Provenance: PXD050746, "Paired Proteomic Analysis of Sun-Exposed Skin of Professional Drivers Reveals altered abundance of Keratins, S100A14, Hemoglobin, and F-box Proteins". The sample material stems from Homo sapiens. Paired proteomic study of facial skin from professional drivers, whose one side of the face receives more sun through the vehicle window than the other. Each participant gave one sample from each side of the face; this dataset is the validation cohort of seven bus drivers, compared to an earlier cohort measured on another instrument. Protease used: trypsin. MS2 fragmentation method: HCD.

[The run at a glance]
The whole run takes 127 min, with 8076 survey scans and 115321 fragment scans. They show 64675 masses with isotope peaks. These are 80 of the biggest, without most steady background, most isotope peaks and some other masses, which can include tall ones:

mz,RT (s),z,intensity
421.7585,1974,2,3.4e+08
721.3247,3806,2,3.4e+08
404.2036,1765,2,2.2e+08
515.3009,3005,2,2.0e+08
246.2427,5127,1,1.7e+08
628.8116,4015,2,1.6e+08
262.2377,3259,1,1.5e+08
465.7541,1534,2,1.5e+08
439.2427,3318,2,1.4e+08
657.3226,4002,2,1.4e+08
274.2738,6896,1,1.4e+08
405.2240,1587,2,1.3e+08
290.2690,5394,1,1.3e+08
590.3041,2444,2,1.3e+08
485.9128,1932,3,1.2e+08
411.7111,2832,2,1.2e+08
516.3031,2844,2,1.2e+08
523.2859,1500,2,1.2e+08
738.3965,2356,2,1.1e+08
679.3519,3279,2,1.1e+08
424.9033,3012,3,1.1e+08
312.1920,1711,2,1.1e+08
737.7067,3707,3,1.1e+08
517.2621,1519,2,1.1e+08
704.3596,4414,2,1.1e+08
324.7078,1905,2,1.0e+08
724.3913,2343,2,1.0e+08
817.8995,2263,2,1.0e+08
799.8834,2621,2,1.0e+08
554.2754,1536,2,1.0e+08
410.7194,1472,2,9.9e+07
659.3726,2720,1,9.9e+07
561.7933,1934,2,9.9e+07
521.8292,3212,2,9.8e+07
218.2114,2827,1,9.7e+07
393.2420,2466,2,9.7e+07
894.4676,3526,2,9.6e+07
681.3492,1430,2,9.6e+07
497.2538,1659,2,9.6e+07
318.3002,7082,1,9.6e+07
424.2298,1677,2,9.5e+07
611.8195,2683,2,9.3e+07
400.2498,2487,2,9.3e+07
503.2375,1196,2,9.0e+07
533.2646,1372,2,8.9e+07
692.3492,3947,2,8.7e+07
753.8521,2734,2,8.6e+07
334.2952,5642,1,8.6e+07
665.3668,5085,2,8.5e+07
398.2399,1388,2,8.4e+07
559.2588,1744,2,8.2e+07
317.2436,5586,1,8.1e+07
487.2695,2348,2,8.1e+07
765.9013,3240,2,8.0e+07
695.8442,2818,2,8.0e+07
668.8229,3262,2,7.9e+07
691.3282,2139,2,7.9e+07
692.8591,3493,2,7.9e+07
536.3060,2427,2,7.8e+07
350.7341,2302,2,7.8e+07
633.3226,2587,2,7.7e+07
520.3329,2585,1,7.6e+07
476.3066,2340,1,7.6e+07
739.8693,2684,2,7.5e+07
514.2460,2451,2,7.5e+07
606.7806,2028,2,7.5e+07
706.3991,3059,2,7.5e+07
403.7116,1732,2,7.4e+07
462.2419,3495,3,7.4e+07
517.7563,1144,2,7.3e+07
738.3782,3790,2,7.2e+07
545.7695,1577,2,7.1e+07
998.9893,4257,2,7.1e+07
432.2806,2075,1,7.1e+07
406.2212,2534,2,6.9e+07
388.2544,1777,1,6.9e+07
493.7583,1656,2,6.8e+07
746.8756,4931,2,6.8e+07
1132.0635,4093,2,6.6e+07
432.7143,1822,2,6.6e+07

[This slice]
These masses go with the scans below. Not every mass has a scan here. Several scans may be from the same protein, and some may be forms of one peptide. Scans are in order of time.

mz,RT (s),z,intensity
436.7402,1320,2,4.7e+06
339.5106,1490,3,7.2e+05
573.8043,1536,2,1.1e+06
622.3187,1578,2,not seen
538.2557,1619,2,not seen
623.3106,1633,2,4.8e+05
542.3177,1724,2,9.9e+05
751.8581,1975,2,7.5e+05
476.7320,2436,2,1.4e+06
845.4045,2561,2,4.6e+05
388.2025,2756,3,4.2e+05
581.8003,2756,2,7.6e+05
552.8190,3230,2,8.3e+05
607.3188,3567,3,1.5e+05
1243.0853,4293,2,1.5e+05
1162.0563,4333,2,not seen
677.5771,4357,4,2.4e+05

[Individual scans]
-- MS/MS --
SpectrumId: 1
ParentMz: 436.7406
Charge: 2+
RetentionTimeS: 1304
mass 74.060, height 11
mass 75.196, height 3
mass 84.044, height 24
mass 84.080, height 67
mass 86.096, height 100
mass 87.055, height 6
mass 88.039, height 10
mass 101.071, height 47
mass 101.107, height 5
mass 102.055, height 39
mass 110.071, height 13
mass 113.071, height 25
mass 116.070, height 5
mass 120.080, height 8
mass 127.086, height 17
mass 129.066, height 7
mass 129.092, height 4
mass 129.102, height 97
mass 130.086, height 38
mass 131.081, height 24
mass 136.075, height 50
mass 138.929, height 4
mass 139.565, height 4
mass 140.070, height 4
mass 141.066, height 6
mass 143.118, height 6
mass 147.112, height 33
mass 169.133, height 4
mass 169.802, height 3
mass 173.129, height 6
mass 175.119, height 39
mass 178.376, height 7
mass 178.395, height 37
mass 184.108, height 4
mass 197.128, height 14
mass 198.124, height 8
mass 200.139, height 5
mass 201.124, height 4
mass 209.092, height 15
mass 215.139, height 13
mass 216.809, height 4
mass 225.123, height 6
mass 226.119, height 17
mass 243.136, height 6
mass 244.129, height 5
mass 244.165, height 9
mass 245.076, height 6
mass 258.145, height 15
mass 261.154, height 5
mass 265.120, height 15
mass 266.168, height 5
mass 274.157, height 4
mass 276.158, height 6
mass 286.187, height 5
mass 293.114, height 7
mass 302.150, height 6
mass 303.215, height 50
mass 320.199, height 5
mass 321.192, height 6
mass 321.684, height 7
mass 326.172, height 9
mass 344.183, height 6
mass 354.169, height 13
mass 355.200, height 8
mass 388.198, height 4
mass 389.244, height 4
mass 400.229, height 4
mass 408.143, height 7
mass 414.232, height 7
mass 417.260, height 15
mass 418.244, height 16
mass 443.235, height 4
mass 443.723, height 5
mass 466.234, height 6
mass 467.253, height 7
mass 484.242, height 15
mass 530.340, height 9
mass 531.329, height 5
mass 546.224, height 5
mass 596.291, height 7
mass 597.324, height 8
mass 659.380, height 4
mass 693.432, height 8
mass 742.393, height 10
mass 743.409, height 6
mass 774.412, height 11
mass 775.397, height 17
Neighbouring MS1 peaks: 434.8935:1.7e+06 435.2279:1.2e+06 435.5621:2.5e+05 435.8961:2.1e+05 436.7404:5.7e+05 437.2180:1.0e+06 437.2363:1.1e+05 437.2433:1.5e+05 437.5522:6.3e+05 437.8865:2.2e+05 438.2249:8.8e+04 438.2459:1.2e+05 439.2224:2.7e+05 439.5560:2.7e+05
Putative IDs:
#1 EPKELEK	long shot, 35%
#2 another sequence or form	likely, 65%
Matched peaks:
mz,ion
84.044,Imm-E-H2O
84.080,Imm-K-NH3
86.096,Imm-L/I
101.107,Imm-K
102.055,a1+
129.102,y1-H2O+
130.086,y1-NH3+
147.112,y1+
209.092,b2-H2O+
258.145,y2-H2O+
276.158,y2+
355.200,b3+
389.244,y3+
466.234,b4-H2O+
484.242,b4+
597.324,b5+

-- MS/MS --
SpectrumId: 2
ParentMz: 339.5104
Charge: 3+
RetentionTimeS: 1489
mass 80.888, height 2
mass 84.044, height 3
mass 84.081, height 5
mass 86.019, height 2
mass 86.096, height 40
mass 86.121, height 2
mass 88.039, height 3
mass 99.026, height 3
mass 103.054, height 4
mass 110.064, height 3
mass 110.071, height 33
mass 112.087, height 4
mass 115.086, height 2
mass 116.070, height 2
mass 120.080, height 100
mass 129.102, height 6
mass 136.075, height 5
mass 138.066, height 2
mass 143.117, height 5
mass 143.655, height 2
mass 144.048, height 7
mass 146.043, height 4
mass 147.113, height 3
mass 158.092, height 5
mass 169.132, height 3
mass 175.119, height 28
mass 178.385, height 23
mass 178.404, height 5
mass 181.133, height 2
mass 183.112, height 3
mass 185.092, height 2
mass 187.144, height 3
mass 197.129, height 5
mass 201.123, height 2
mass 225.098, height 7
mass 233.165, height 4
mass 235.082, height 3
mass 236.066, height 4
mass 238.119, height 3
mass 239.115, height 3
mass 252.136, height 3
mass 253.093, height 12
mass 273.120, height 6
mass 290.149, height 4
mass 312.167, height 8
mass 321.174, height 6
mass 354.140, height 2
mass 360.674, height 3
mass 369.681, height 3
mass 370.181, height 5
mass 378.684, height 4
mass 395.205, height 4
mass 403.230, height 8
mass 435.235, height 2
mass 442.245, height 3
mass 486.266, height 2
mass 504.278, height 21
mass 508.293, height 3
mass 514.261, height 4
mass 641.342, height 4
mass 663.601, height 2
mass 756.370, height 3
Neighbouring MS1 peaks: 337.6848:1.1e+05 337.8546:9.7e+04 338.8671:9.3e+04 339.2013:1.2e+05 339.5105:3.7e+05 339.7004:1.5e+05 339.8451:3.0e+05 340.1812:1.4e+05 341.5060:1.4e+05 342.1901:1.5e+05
Putative IDs:
#1 SGFVLHDNK	toss-up, 55%
#2 another sequence or form	toss-up, 45%
Source protein: Bone morphogenetic protein 1 (BMP1, P13497), if the peptide is right
Matched peaks:
mz,ion
84.081,Imm-K-NH3
86.096,Imm-L/I
88.039,Imm-D
110.071,Imm-H
120.080,Imm-F
129.102,y1-H2O+
147.113,y1+
225.098,HD-CO internal
253.093,HD internal
312.167,b6-H2O++
321.174,b6++
369.681,b7-H2O++
378.684,b7++
486.266,b5-H2O+
504.278,b5+
641.342,b6+
756.370,b7+

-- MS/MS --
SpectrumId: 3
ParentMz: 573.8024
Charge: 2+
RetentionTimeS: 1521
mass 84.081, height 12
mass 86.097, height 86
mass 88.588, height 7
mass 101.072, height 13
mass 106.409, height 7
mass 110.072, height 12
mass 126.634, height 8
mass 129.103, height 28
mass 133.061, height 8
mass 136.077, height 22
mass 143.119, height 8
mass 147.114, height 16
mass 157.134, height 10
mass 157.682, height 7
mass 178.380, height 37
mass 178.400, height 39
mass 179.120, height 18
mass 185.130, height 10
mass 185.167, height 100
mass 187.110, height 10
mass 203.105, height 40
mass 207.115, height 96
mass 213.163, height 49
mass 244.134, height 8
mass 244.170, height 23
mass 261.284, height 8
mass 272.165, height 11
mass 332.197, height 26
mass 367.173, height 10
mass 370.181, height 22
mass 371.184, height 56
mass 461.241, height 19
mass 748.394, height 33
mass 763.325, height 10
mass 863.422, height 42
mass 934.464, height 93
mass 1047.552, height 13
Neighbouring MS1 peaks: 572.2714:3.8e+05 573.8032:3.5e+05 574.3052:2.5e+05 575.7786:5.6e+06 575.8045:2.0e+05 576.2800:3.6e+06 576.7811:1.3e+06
Putative IDs:
#1 VLADSSLEGQK	near certain, 99%
Source protein: Isoform 2 of Serpin B12 (SERPINB12, Q96P63-2)
Matched peaks:
mz,ion
84.081,Imm-K-NH3
86.097,Imm-L/I
101.072,Imm-Q
129.103,y1-H2O+
147.114,y1+
157.134,LA-CO internal
185.130,LA internal
185.167,a2+
213.163,b2+
332.197,y3+
461.241,y4+
748.394,y7+
863.422,y8+
934.464,y9+
1047.552,y10+

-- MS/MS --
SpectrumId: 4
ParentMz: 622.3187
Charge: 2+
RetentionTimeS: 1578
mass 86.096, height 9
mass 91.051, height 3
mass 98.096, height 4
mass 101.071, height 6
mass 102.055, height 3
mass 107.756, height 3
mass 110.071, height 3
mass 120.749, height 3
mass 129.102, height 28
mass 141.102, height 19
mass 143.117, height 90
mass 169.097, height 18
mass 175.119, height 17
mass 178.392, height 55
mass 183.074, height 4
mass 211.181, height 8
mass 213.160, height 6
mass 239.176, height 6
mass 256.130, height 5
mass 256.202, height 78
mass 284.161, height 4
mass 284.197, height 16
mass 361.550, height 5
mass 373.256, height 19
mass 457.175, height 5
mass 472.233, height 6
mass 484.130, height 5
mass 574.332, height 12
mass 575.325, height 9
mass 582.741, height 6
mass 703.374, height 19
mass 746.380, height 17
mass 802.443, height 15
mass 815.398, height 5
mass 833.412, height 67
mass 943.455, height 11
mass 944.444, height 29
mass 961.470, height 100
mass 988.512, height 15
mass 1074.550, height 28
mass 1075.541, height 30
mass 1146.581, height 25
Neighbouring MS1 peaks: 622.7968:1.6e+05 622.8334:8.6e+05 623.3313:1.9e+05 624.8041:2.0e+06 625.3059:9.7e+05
Putative IDs:
#1 PASGEVEASQLR	near certain, 99%
Source protein: Transmembrane protein 40 (TMEM40, Q8WWA1)
Matched peaks:
mz,ion
86.096,Imm-L/I
101.071,Imm-Q
102.055,Imm-E
141.102,a2+
169.097,b2+
175.119,y1+
256.130,b3+
574.332,y5+
703.374,y6+
802.443,y7+
988.512,y9+
1075.541,y10+
1146.581,y11+

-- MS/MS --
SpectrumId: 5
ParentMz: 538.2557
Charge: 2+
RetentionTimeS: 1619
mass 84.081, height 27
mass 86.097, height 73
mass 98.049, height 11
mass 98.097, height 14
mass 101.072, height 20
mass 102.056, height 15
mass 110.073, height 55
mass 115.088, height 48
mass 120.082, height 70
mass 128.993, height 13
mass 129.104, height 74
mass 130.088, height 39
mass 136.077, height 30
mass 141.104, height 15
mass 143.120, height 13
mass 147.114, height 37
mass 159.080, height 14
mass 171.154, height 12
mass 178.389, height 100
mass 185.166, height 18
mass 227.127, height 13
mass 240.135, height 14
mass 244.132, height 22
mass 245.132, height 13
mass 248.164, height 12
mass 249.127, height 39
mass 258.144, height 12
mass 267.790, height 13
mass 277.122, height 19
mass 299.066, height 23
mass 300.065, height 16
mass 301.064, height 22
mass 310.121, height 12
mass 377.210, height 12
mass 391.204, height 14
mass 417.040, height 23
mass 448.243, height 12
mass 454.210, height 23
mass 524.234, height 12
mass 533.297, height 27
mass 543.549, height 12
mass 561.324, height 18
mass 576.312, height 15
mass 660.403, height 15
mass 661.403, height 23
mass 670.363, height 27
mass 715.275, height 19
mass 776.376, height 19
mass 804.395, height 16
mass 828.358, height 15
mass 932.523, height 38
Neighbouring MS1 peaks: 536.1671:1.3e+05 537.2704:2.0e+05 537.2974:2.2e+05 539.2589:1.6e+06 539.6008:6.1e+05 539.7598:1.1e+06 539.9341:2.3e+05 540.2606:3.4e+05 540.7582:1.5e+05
Putative IDs:
#1 FEEHGDLTK	near certain, 99%
Source protein: Serpin A12 (SERPINA12, Q8IW75)
Matched peaks:
mz,ion
84.081,Imm-K-NH3
86.097,Imm-L/I
102.056,Imm-E
110.073,Imm-H
120.082,Imm-F
129.104,y1-H2O+
130.088,y1-NH3+
147.114,y1+
248.164,y2+
249.127,a2+
258.144,y5-H2O++
277.122,b2+
391.204,y7-H2O++
533.297,y5+
670.363,y6+
715.275,b6+
828.358,b7+

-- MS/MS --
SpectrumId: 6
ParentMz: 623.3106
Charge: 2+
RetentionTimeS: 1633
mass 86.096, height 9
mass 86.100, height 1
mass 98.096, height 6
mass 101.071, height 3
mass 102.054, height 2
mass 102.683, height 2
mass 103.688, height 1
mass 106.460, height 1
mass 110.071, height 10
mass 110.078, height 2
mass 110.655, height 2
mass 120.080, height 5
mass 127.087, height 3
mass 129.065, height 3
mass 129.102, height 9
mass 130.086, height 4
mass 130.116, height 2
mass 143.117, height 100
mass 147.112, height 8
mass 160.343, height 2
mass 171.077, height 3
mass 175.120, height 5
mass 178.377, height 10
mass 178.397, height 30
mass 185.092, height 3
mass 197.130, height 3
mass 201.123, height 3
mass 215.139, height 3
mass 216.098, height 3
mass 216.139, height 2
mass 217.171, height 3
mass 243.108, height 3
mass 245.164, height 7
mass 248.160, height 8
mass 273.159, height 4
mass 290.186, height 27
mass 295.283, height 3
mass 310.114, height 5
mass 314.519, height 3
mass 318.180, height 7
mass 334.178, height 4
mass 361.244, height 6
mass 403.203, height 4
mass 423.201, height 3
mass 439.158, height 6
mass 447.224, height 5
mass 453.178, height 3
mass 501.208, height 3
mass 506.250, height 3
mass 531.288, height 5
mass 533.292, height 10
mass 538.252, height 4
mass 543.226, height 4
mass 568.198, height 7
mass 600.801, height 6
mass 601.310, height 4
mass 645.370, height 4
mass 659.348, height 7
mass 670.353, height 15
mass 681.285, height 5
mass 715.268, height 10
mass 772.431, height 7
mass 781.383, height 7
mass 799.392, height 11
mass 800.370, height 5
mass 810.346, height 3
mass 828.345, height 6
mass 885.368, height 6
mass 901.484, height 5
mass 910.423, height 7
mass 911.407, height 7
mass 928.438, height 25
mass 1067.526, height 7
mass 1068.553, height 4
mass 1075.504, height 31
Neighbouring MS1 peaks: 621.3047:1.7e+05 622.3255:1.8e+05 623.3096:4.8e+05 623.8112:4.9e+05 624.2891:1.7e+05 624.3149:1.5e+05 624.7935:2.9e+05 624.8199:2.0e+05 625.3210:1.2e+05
Against scan 5, this peptide measures about 170.11 Da heavier. Recurring here: that scan's y1+, y2+, y5+ and y6+. Shifted by that mass: that scan's b2+ to 447.224 (b3+ here), b6+ to 885.368 (b7+ here).
Putative IDs:
#1 (cam)-IFEEHGDLTK	very likely, 85%
#2 another sequence or form	long shot, 15%
Source protein: Serpin A12 (SERPINA12, Q8IW75)
Matched peaks:
mz,ion
86.096,Imm-L/I
102.054,Imm-E
110.071,Imm-H
120.080,Imm-F
129.102,y1-H2O+
130.086,y1-NH3+
143.117,a1+
147.112,y1+
197.130,LT-H2O internal
215.139,LT internal
248.160,y2+
290.186,a2+
310.114,HGD internal
318.180,b2+
361.244,y3+
423.201,HGDL internal
439.158,EHGD internal
447.224,b3+
533.292,y5+
538.252,y9++
670.353,y6+
781.383,y7-H2O+
799.392,y7+
885.368,b7+
910.423,y8-H2O+
911.407,y8-NH3+
928.438,y8+
1075.504,y9+

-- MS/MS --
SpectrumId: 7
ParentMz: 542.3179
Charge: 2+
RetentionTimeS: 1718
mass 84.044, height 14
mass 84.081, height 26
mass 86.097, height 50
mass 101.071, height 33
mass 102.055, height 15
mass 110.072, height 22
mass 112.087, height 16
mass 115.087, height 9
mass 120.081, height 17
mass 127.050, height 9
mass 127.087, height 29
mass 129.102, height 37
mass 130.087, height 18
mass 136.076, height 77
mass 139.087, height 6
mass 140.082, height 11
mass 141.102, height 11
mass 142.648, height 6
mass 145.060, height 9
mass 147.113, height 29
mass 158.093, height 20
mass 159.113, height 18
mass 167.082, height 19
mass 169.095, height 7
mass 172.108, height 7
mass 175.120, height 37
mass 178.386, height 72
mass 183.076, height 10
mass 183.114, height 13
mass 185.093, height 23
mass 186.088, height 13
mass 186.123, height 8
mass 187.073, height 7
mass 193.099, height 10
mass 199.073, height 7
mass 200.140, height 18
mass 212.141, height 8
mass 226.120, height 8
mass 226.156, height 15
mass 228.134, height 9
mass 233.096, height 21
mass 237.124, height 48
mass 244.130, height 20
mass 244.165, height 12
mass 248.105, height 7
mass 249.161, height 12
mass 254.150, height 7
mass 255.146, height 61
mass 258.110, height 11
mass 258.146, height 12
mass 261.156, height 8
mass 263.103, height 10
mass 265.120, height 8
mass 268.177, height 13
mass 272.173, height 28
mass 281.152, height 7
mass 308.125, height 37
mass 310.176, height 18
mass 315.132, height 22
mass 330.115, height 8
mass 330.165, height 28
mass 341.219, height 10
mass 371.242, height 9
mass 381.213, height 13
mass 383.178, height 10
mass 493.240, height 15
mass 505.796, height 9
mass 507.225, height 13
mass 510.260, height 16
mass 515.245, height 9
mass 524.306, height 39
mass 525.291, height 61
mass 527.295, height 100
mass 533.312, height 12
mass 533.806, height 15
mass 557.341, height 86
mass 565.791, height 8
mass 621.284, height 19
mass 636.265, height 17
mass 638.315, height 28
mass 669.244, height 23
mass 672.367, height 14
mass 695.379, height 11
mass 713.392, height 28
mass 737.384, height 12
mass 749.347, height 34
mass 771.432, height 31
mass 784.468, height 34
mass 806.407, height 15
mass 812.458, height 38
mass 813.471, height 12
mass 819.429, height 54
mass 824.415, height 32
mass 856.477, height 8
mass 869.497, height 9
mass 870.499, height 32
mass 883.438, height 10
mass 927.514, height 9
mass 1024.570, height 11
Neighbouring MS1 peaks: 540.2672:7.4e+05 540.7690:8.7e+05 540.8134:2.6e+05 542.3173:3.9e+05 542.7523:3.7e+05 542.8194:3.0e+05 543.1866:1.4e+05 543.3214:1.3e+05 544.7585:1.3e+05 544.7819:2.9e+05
Putative IDs:
#1 (cam)-RVVDVSVPR	likely, 70%
#2 another sequence or form	long shot, 30%
Source protein: Serpin A12 (SERPINA12, Q8IW75), if the peptide is right
Matched peaks:
mz,ion
112.087,Imm-R-NH3
158.093,y1-NH3+
175.120,y1+
255.146,y2-NH3+
272.173,y2+
371.242,y3+
510.260,b4-NH3+
527.295,b4+
533.312,p-H2O++
533.806,p-NH3++
557.341,y5+
672.367,y6+
695.379,b6-H2O+
713.392,b6+
771.432,y7+
784.468,a7+
812.458,b7+
870.499,y8+

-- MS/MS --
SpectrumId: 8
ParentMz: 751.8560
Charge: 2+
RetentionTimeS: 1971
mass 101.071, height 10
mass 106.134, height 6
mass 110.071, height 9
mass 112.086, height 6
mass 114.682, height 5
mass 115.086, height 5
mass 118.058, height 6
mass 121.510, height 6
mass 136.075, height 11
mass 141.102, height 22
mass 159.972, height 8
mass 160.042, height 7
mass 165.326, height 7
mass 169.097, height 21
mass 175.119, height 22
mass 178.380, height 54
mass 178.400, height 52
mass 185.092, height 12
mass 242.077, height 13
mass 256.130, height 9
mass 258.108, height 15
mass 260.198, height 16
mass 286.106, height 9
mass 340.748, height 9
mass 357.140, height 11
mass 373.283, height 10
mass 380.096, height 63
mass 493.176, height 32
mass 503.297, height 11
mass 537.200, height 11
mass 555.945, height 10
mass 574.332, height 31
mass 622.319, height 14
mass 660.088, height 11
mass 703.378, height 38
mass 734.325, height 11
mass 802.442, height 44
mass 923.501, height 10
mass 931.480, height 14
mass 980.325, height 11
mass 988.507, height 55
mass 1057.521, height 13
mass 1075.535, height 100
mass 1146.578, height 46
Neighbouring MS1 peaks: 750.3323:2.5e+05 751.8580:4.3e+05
Relative to scan 4, the neutral mass is about 259.07 Da heavier. The peaks in common include that scan's y1+, y5+, y6+, y7+, y9+, y10+ and y11+.
Putative IDs:
#1 GSDPASGEVEASQLR	near certain, 99%
Source protein: Transmembrane protein 40 (TMEM40, Q8WWA1)
Matched peaks:
mz,ion
101.071,Imm-Q
112.086,Imm-R-NH3
141.102,PA-CO internal
169.097,PA internal
175.119,y1+
242.077,b3-H2O+
256.130,PAS internal
357.140,b4+
503.297,y4+
574.332,y5+
622.319,y12++
703.378,y6+
802.442,y7+
931.480,y8+
988.507,y9+
1057.521,y10-H2O+
1075.535,y10+
1146.578,y11+

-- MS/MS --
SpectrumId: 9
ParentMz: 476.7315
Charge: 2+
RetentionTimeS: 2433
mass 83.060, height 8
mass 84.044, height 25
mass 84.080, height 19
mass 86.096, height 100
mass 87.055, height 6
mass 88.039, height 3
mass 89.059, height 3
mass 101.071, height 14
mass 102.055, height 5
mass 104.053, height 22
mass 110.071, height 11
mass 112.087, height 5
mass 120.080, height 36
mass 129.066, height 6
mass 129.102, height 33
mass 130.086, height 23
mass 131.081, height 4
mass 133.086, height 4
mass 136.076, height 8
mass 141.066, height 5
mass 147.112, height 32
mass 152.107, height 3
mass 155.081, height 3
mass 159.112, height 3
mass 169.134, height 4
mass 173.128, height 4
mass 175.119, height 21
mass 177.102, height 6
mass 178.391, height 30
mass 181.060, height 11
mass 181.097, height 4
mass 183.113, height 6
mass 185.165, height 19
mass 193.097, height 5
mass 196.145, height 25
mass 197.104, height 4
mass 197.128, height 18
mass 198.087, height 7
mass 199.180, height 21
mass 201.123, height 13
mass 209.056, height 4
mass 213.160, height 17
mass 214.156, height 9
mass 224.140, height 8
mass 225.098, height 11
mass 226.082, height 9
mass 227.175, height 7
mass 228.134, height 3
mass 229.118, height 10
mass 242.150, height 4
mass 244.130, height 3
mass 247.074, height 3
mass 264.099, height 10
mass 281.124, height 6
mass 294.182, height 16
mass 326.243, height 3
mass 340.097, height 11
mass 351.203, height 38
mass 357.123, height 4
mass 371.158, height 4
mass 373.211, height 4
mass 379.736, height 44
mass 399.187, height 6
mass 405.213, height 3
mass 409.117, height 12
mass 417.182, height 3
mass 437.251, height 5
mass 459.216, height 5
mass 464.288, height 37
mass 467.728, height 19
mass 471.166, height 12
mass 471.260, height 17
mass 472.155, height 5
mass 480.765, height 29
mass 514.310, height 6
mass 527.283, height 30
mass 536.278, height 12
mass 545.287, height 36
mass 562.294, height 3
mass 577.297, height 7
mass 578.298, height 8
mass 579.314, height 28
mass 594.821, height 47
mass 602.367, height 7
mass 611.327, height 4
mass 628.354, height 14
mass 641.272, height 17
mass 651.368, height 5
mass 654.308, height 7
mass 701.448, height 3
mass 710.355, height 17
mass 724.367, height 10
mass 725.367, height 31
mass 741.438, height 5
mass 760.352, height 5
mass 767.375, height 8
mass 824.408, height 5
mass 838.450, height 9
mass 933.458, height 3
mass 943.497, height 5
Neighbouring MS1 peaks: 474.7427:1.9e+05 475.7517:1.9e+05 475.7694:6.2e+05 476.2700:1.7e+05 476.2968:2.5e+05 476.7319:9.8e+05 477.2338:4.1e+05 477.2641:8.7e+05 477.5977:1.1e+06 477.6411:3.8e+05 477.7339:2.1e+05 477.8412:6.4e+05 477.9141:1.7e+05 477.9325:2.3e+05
Putative IDs:
#1 QNMDLGFK	near certain, 99%
Source protein: Serpin A12 (SERPINA12, Q8IW75)
Matched peaks:
mz,ion
84.044,Imm-Q-NH3
84.080,Imm-K-NH3
86.096,Imm-L/I
87.055,Imm-N
88.039,Imm-D
101.071,a1+
104.053,Imm-M
120.080,Imm-F
129.102,y1-H2O+
130.086,y1-NH3+
147.112,y1+
225.098,b2-H2O+
226.082,b2-NH3+
294.182,y2+
351.203,y3+
357.123,b3-NH3+
417.182,MDLG internal
464.288,y4+
467.728,p-H2O++
471.166,b4-H2O+
472.155,b4-NH3+
562.294,y5-NH3+
579.314,y5+
641.272,b6-H2O+
710.355,y6+

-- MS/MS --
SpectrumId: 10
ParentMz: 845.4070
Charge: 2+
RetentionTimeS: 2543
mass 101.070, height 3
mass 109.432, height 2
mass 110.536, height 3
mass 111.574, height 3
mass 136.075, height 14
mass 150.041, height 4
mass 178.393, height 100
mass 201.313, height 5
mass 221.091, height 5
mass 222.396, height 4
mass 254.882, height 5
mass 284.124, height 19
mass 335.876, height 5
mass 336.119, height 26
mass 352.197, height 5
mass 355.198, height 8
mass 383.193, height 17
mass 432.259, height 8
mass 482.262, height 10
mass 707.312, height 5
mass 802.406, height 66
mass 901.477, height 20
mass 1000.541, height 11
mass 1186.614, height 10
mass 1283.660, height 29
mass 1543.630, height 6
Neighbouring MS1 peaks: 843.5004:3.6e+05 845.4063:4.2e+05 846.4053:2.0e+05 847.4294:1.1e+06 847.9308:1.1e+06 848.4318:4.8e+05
Putative IDs:
#1 YGDAPGEVVPSGESGLR	near certain, 99%
Source protein: Transmembrane protein 40 (TMEM40, Q8WWA1)
Matched peaks:
mz,ion
136.075,Imm-Y
221.091,b2+
284.124,DAP internal
336.119,b3+
383.193,PGEV internal
432.259,y4+
482.262,PGEVV internal
802.406,y8+
901.477,y9+
1000.541,y10+
1186.614,y12+
1283.660,y13+

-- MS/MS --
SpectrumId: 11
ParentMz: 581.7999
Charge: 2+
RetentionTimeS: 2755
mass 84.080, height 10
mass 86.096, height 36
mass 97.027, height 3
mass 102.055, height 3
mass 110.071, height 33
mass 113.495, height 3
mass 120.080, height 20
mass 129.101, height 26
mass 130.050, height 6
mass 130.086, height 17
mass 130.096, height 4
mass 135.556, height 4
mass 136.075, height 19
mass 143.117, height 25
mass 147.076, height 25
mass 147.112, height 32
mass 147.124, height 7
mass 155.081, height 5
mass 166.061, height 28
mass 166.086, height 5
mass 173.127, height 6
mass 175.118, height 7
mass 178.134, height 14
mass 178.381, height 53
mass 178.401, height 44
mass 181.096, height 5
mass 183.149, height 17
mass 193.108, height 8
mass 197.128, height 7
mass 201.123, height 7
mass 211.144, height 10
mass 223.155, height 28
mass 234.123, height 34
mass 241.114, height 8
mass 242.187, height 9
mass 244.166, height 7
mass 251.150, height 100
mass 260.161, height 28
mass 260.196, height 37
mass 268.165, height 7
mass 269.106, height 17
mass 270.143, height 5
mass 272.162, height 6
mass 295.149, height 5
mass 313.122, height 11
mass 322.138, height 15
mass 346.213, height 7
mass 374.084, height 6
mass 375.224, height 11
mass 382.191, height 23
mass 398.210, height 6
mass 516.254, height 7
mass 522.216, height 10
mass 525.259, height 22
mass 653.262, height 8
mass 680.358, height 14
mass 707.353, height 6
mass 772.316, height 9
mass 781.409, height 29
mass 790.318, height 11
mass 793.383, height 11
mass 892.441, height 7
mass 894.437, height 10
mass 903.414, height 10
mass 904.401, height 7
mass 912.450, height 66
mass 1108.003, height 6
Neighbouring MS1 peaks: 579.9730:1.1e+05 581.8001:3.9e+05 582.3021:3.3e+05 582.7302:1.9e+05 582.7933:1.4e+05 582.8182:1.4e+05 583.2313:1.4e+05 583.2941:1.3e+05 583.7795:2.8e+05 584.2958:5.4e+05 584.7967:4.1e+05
Putative IDs:
#1 LHMTGTFDLK	near certain, 99%
Source protein: Serpin A12 (SERPINA12, Q8IW75)
Matched peaks:
mz,ion
84.080,Imm-K-NH3
86.096,Imm-L/I
110.071,Imm-H
120.080,Imm-F
129.101,y1-H2O+
130.086,y1-NH3+
147.112,y1+
223.155,a2+
242.187,y2-H2O+
251.150,b2+
260.196,y2+
269.106,HM internal
375.224,y3+
382.191,b3+
516.254,y9-H2O++
525.259,y9++
680.358,y6+
781.409,y7+
894.437,y8-H2O+
903.414,b8+
912.450,y8+

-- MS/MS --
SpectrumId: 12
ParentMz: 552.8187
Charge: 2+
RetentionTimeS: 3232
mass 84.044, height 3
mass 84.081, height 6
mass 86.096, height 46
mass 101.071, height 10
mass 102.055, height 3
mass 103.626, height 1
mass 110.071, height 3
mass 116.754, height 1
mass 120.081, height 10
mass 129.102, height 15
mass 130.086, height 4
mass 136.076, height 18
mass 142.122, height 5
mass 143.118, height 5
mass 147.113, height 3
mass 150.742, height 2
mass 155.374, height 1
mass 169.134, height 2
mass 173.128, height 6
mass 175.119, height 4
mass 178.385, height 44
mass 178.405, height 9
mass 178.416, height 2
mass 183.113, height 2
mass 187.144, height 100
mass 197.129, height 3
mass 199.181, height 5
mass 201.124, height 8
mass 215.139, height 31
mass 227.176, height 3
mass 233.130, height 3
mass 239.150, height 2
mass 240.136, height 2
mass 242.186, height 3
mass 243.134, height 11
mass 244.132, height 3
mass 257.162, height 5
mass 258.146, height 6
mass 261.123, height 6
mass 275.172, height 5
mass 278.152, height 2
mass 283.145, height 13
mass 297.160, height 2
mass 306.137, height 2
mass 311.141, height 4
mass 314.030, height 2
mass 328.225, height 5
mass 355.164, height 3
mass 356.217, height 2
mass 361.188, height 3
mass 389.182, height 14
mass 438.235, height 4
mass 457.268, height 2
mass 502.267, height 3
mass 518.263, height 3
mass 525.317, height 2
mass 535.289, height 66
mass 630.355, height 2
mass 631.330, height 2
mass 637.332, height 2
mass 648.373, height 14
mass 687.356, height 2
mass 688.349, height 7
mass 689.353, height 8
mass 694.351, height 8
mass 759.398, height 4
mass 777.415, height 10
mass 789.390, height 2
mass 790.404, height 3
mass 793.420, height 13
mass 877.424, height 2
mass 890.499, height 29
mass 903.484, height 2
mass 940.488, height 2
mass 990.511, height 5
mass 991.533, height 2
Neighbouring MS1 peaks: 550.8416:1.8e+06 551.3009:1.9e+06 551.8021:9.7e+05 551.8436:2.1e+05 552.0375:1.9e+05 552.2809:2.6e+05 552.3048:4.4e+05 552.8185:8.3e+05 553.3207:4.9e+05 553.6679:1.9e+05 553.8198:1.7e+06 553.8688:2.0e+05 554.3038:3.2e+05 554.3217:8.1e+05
Putative IDs:
#1 TILEIPYQK	near certain, 99%
Source protein: Serpin A12 (SERPINA12, Q8IW75)
Matched peaks:
mz,ion
84.044,Imm-E-H2O
84.081,Imm-K-NH3
86.096,Imm-L/I
101.071,Imm-Q
102.055,Imm-E
129.102,y1-H2O+
130.086,y1-NH3+
136.076,Imm-Y
147.113,y1+
187.144,a2+
197.129,b2-H2O+
199.181,IL-CO internal
215.139,b2+
227.176,IL internal
233.130,PY-CO internal
243.134,LE internal
257.162,y2-H2O+
258.146,y2-NH3+
261.123,PY internal
275.172,y2+
328.225,b3+
356.217,ILE internal
389.182,PYQ internal
438.235,y3+
457.268,b4+
502.267,IPYQ internal
518.263,y4-NH3+
535.289,y4+
648.373,y5+
759.398,y6-H2O+
777.415,y6+
890.499,y7+

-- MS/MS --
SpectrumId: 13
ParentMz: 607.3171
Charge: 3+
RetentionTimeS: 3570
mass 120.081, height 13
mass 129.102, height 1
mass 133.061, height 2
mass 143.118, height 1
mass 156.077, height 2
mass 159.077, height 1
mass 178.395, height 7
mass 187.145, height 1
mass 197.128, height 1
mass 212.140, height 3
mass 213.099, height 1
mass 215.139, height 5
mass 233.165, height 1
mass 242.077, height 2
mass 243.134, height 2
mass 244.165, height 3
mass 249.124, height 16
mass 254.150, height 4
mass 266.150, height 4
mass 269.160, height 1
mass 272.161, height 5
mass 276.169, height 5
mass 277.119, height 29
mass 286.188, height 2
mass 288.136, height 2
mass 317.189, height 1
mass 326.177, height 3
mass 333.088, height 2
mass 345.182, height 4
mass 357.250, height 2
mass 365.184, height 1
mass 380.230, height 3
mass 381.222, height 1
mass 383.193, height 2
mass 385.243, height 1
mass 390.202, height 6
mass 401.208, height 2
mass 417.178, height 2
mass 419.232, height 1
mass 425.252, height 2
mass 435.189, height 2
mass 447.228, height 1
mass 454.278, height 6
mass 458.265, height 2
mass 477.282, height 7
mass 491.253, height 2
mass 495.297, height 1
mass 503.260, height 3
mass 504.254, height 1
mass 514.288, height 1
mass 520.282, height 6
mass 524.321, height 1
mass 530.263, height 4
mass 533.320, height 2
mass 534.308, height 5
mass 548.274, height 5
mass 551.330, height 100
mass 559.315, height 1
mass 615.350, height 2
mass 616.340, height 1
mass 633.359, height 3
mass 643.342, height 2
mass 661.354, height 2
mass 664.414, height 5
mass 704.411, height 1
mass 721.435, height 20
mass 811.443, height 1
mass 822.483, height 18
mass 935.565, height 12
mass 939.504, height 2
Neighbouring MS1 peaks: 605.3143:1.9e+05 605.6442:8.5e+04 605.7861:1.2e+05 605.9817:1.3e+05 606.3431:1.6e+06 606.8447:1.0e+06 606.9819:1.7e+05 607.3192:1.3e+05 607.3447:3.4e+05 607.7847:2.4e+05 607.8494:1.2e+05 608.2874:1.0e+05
Putative IDs: unidentified

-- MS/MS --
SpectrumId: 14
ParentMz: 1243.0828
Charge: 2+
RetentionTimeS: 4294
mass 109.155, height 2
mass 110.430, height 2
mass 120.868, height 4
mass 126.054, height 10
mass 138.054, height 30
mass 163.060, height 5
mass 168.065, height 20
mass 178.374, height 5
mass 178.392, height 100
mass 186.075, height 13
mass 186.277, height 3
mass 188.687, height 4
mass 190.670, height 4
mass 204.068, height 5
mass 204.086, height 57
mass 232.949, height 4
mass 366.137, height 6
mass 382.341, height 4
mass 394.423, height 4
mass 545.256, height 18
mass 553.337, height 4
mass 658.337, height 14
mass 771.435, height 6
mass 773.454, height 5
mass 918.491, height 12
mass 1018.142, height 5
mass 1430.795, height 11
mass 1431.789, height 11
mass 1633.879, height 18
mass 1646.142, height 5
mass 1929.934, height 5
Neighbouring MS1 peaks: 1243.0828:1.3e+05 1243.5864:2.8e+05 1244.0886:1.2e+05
Putative IDs:
#1 N(HexNAc2Hex4)ITAIFILPDEGK	very likely, 90%
Source protein: Serpin A12 (SERPINA12, Q8IW75)
Matched peaks:
mz,ion
138.054,ox HexNAc fragment
168.065,ox HexNAc-2H2O
186.075,ox HexNAc-H2O
204.086,ox HexNAc
366.137,ox HexHexNAc
545.256,y5+
658.337,y6+
773.454,b7+
918.491,y8+
1430.795,Y0+
1431.789,Y0+ isotope
1633.879,Y1+

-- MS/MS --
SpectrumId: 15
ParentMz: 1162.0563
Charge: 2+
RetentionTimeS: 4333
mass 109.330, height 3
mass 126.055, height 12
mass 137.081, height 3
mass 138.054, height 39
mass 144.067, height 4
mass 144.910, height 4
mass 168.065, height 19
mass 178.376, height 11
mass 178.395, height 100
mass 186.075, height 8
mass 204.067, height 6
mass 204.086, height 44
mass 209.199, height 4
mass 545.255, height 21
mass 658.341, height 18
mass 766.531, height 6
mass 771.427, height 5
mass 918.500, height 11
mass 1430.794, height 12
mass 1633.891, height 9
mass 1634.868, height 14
Putative IDs:
#1 N(HexNAc2Hex3)ITAIFILPDEGK	very likely, 90%
Source protein: Serpin A12 (SERPINA12, Q8IW75)
Matched peaks:
mz,ion
138.054,ox HexNAc fragment
144.067,ox HexNAc fragment
168.065,ox HexNAc-2H2O
186.075,ox HexNAc-H2O
204.086,ox HexNAc
545.255,y5+
658.341,y6+
771.427,y7+
918.500,y8+
1430.794,Y0+
1633.891,Y1+

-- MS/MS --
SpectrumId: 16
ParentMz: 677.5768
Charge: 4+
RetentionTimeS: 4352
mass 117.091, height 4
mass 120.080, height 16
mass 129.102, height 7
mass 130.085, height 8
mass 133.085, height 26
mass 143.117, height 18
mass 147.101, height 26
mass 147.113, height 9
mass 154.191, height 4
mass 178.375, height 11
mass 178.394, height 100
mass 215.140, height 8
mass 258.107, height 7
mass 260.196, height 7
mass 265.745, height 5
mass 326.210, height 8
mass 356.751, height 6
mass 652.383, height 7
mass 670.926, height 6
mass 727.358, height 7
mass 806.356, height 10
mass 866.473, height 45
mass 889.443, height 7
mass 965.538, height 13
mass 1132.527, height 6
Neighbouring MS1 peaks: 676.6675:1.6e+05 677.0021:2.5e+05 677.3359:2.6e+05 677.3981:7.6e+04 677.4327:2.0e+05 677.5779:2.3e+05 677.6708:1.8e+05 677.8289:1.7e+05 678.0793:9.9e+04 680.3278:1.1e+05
Putative IDs:
#1 (cam)-LVRPEVDVMC(cam)TAFHDNEETFLK	long shot, 30%
#2 another sequence or form	likely, 70%
Source protein: Albumin (ALB, P02768), if the peptide is right
Matched peaks:
mz,ion
120.080,Imm-F
129.102,y1-H2O+
130.085,y1-NH3+
143.117,a1+
147.113,y1+
260.196,y2+
652.383,b5+
806.356,y13++
866.473,b7+
965.538,b8+
1132.527,y9+

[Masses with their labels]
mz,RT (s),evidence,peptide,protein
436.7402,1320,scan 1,EPKELEK (only a guess),-
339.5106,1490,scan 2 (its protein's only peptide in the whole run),SGFVLHDNK (uncertain),"BMP1, if the peptide is right (rests on one peptide)"
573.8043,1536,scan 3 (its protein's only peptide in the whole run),VLADSSLEGQK,SERPINB12 (rests on one peptide)
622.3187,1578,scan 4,PASGEVEASQLR,TMEM40
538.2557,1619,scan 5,FEEHGDLTK,SERPINA12
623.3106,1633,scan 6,(cam)-IFEEHGDLTK,SERPINA12
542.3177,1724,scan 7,(cam)-RVVDVSVPR (uncertain),"SERPINA12, if the peptide is right"
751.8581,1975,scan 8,GSDPASGEVEASQLR,TMEM40
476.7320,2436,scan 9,QNMDLGFK,SERPINA12
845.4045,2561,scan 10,YGDAPGEVVPSGESGLR,TMEM40
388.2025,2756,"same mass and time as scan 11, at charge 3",LHMTGTFDLK,SERPINA12
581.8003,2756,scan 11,LHMTGTFDLK,SERPINA12
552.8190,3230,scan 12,TILEIPYQK,SERPINA12
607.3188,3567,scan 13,not assigned,-
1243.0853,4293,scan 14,N(HexNAc2Hex4)ITAIFILPDEGK,SERPINA12
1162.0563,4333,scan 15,N(HexNAc2Hex3)ITAIFILPDEGK,SERPINA12
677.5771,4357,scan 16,(cam)-LVRPEVDVMC(cam)TAFHDNEETFLK (only a guess),"ALB, if the peptide is right"

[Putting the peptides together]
- Scans 4, 8 and 10: 3 peptides of Transmembrane protein 40 (TMEM40, Q8WWA1). These scans cover residues 117-133 and 136-150 of its 233 residues.
- Scans 5, 6, 9, 11, 12, 14 and 15: 6 peptides of Serpin A12 (SERPINA12, Q8IW75). These scans cover residues 51-58, 258-279, 311-320 and 331-340 of its 414 residues. Scan 7 may belong here too.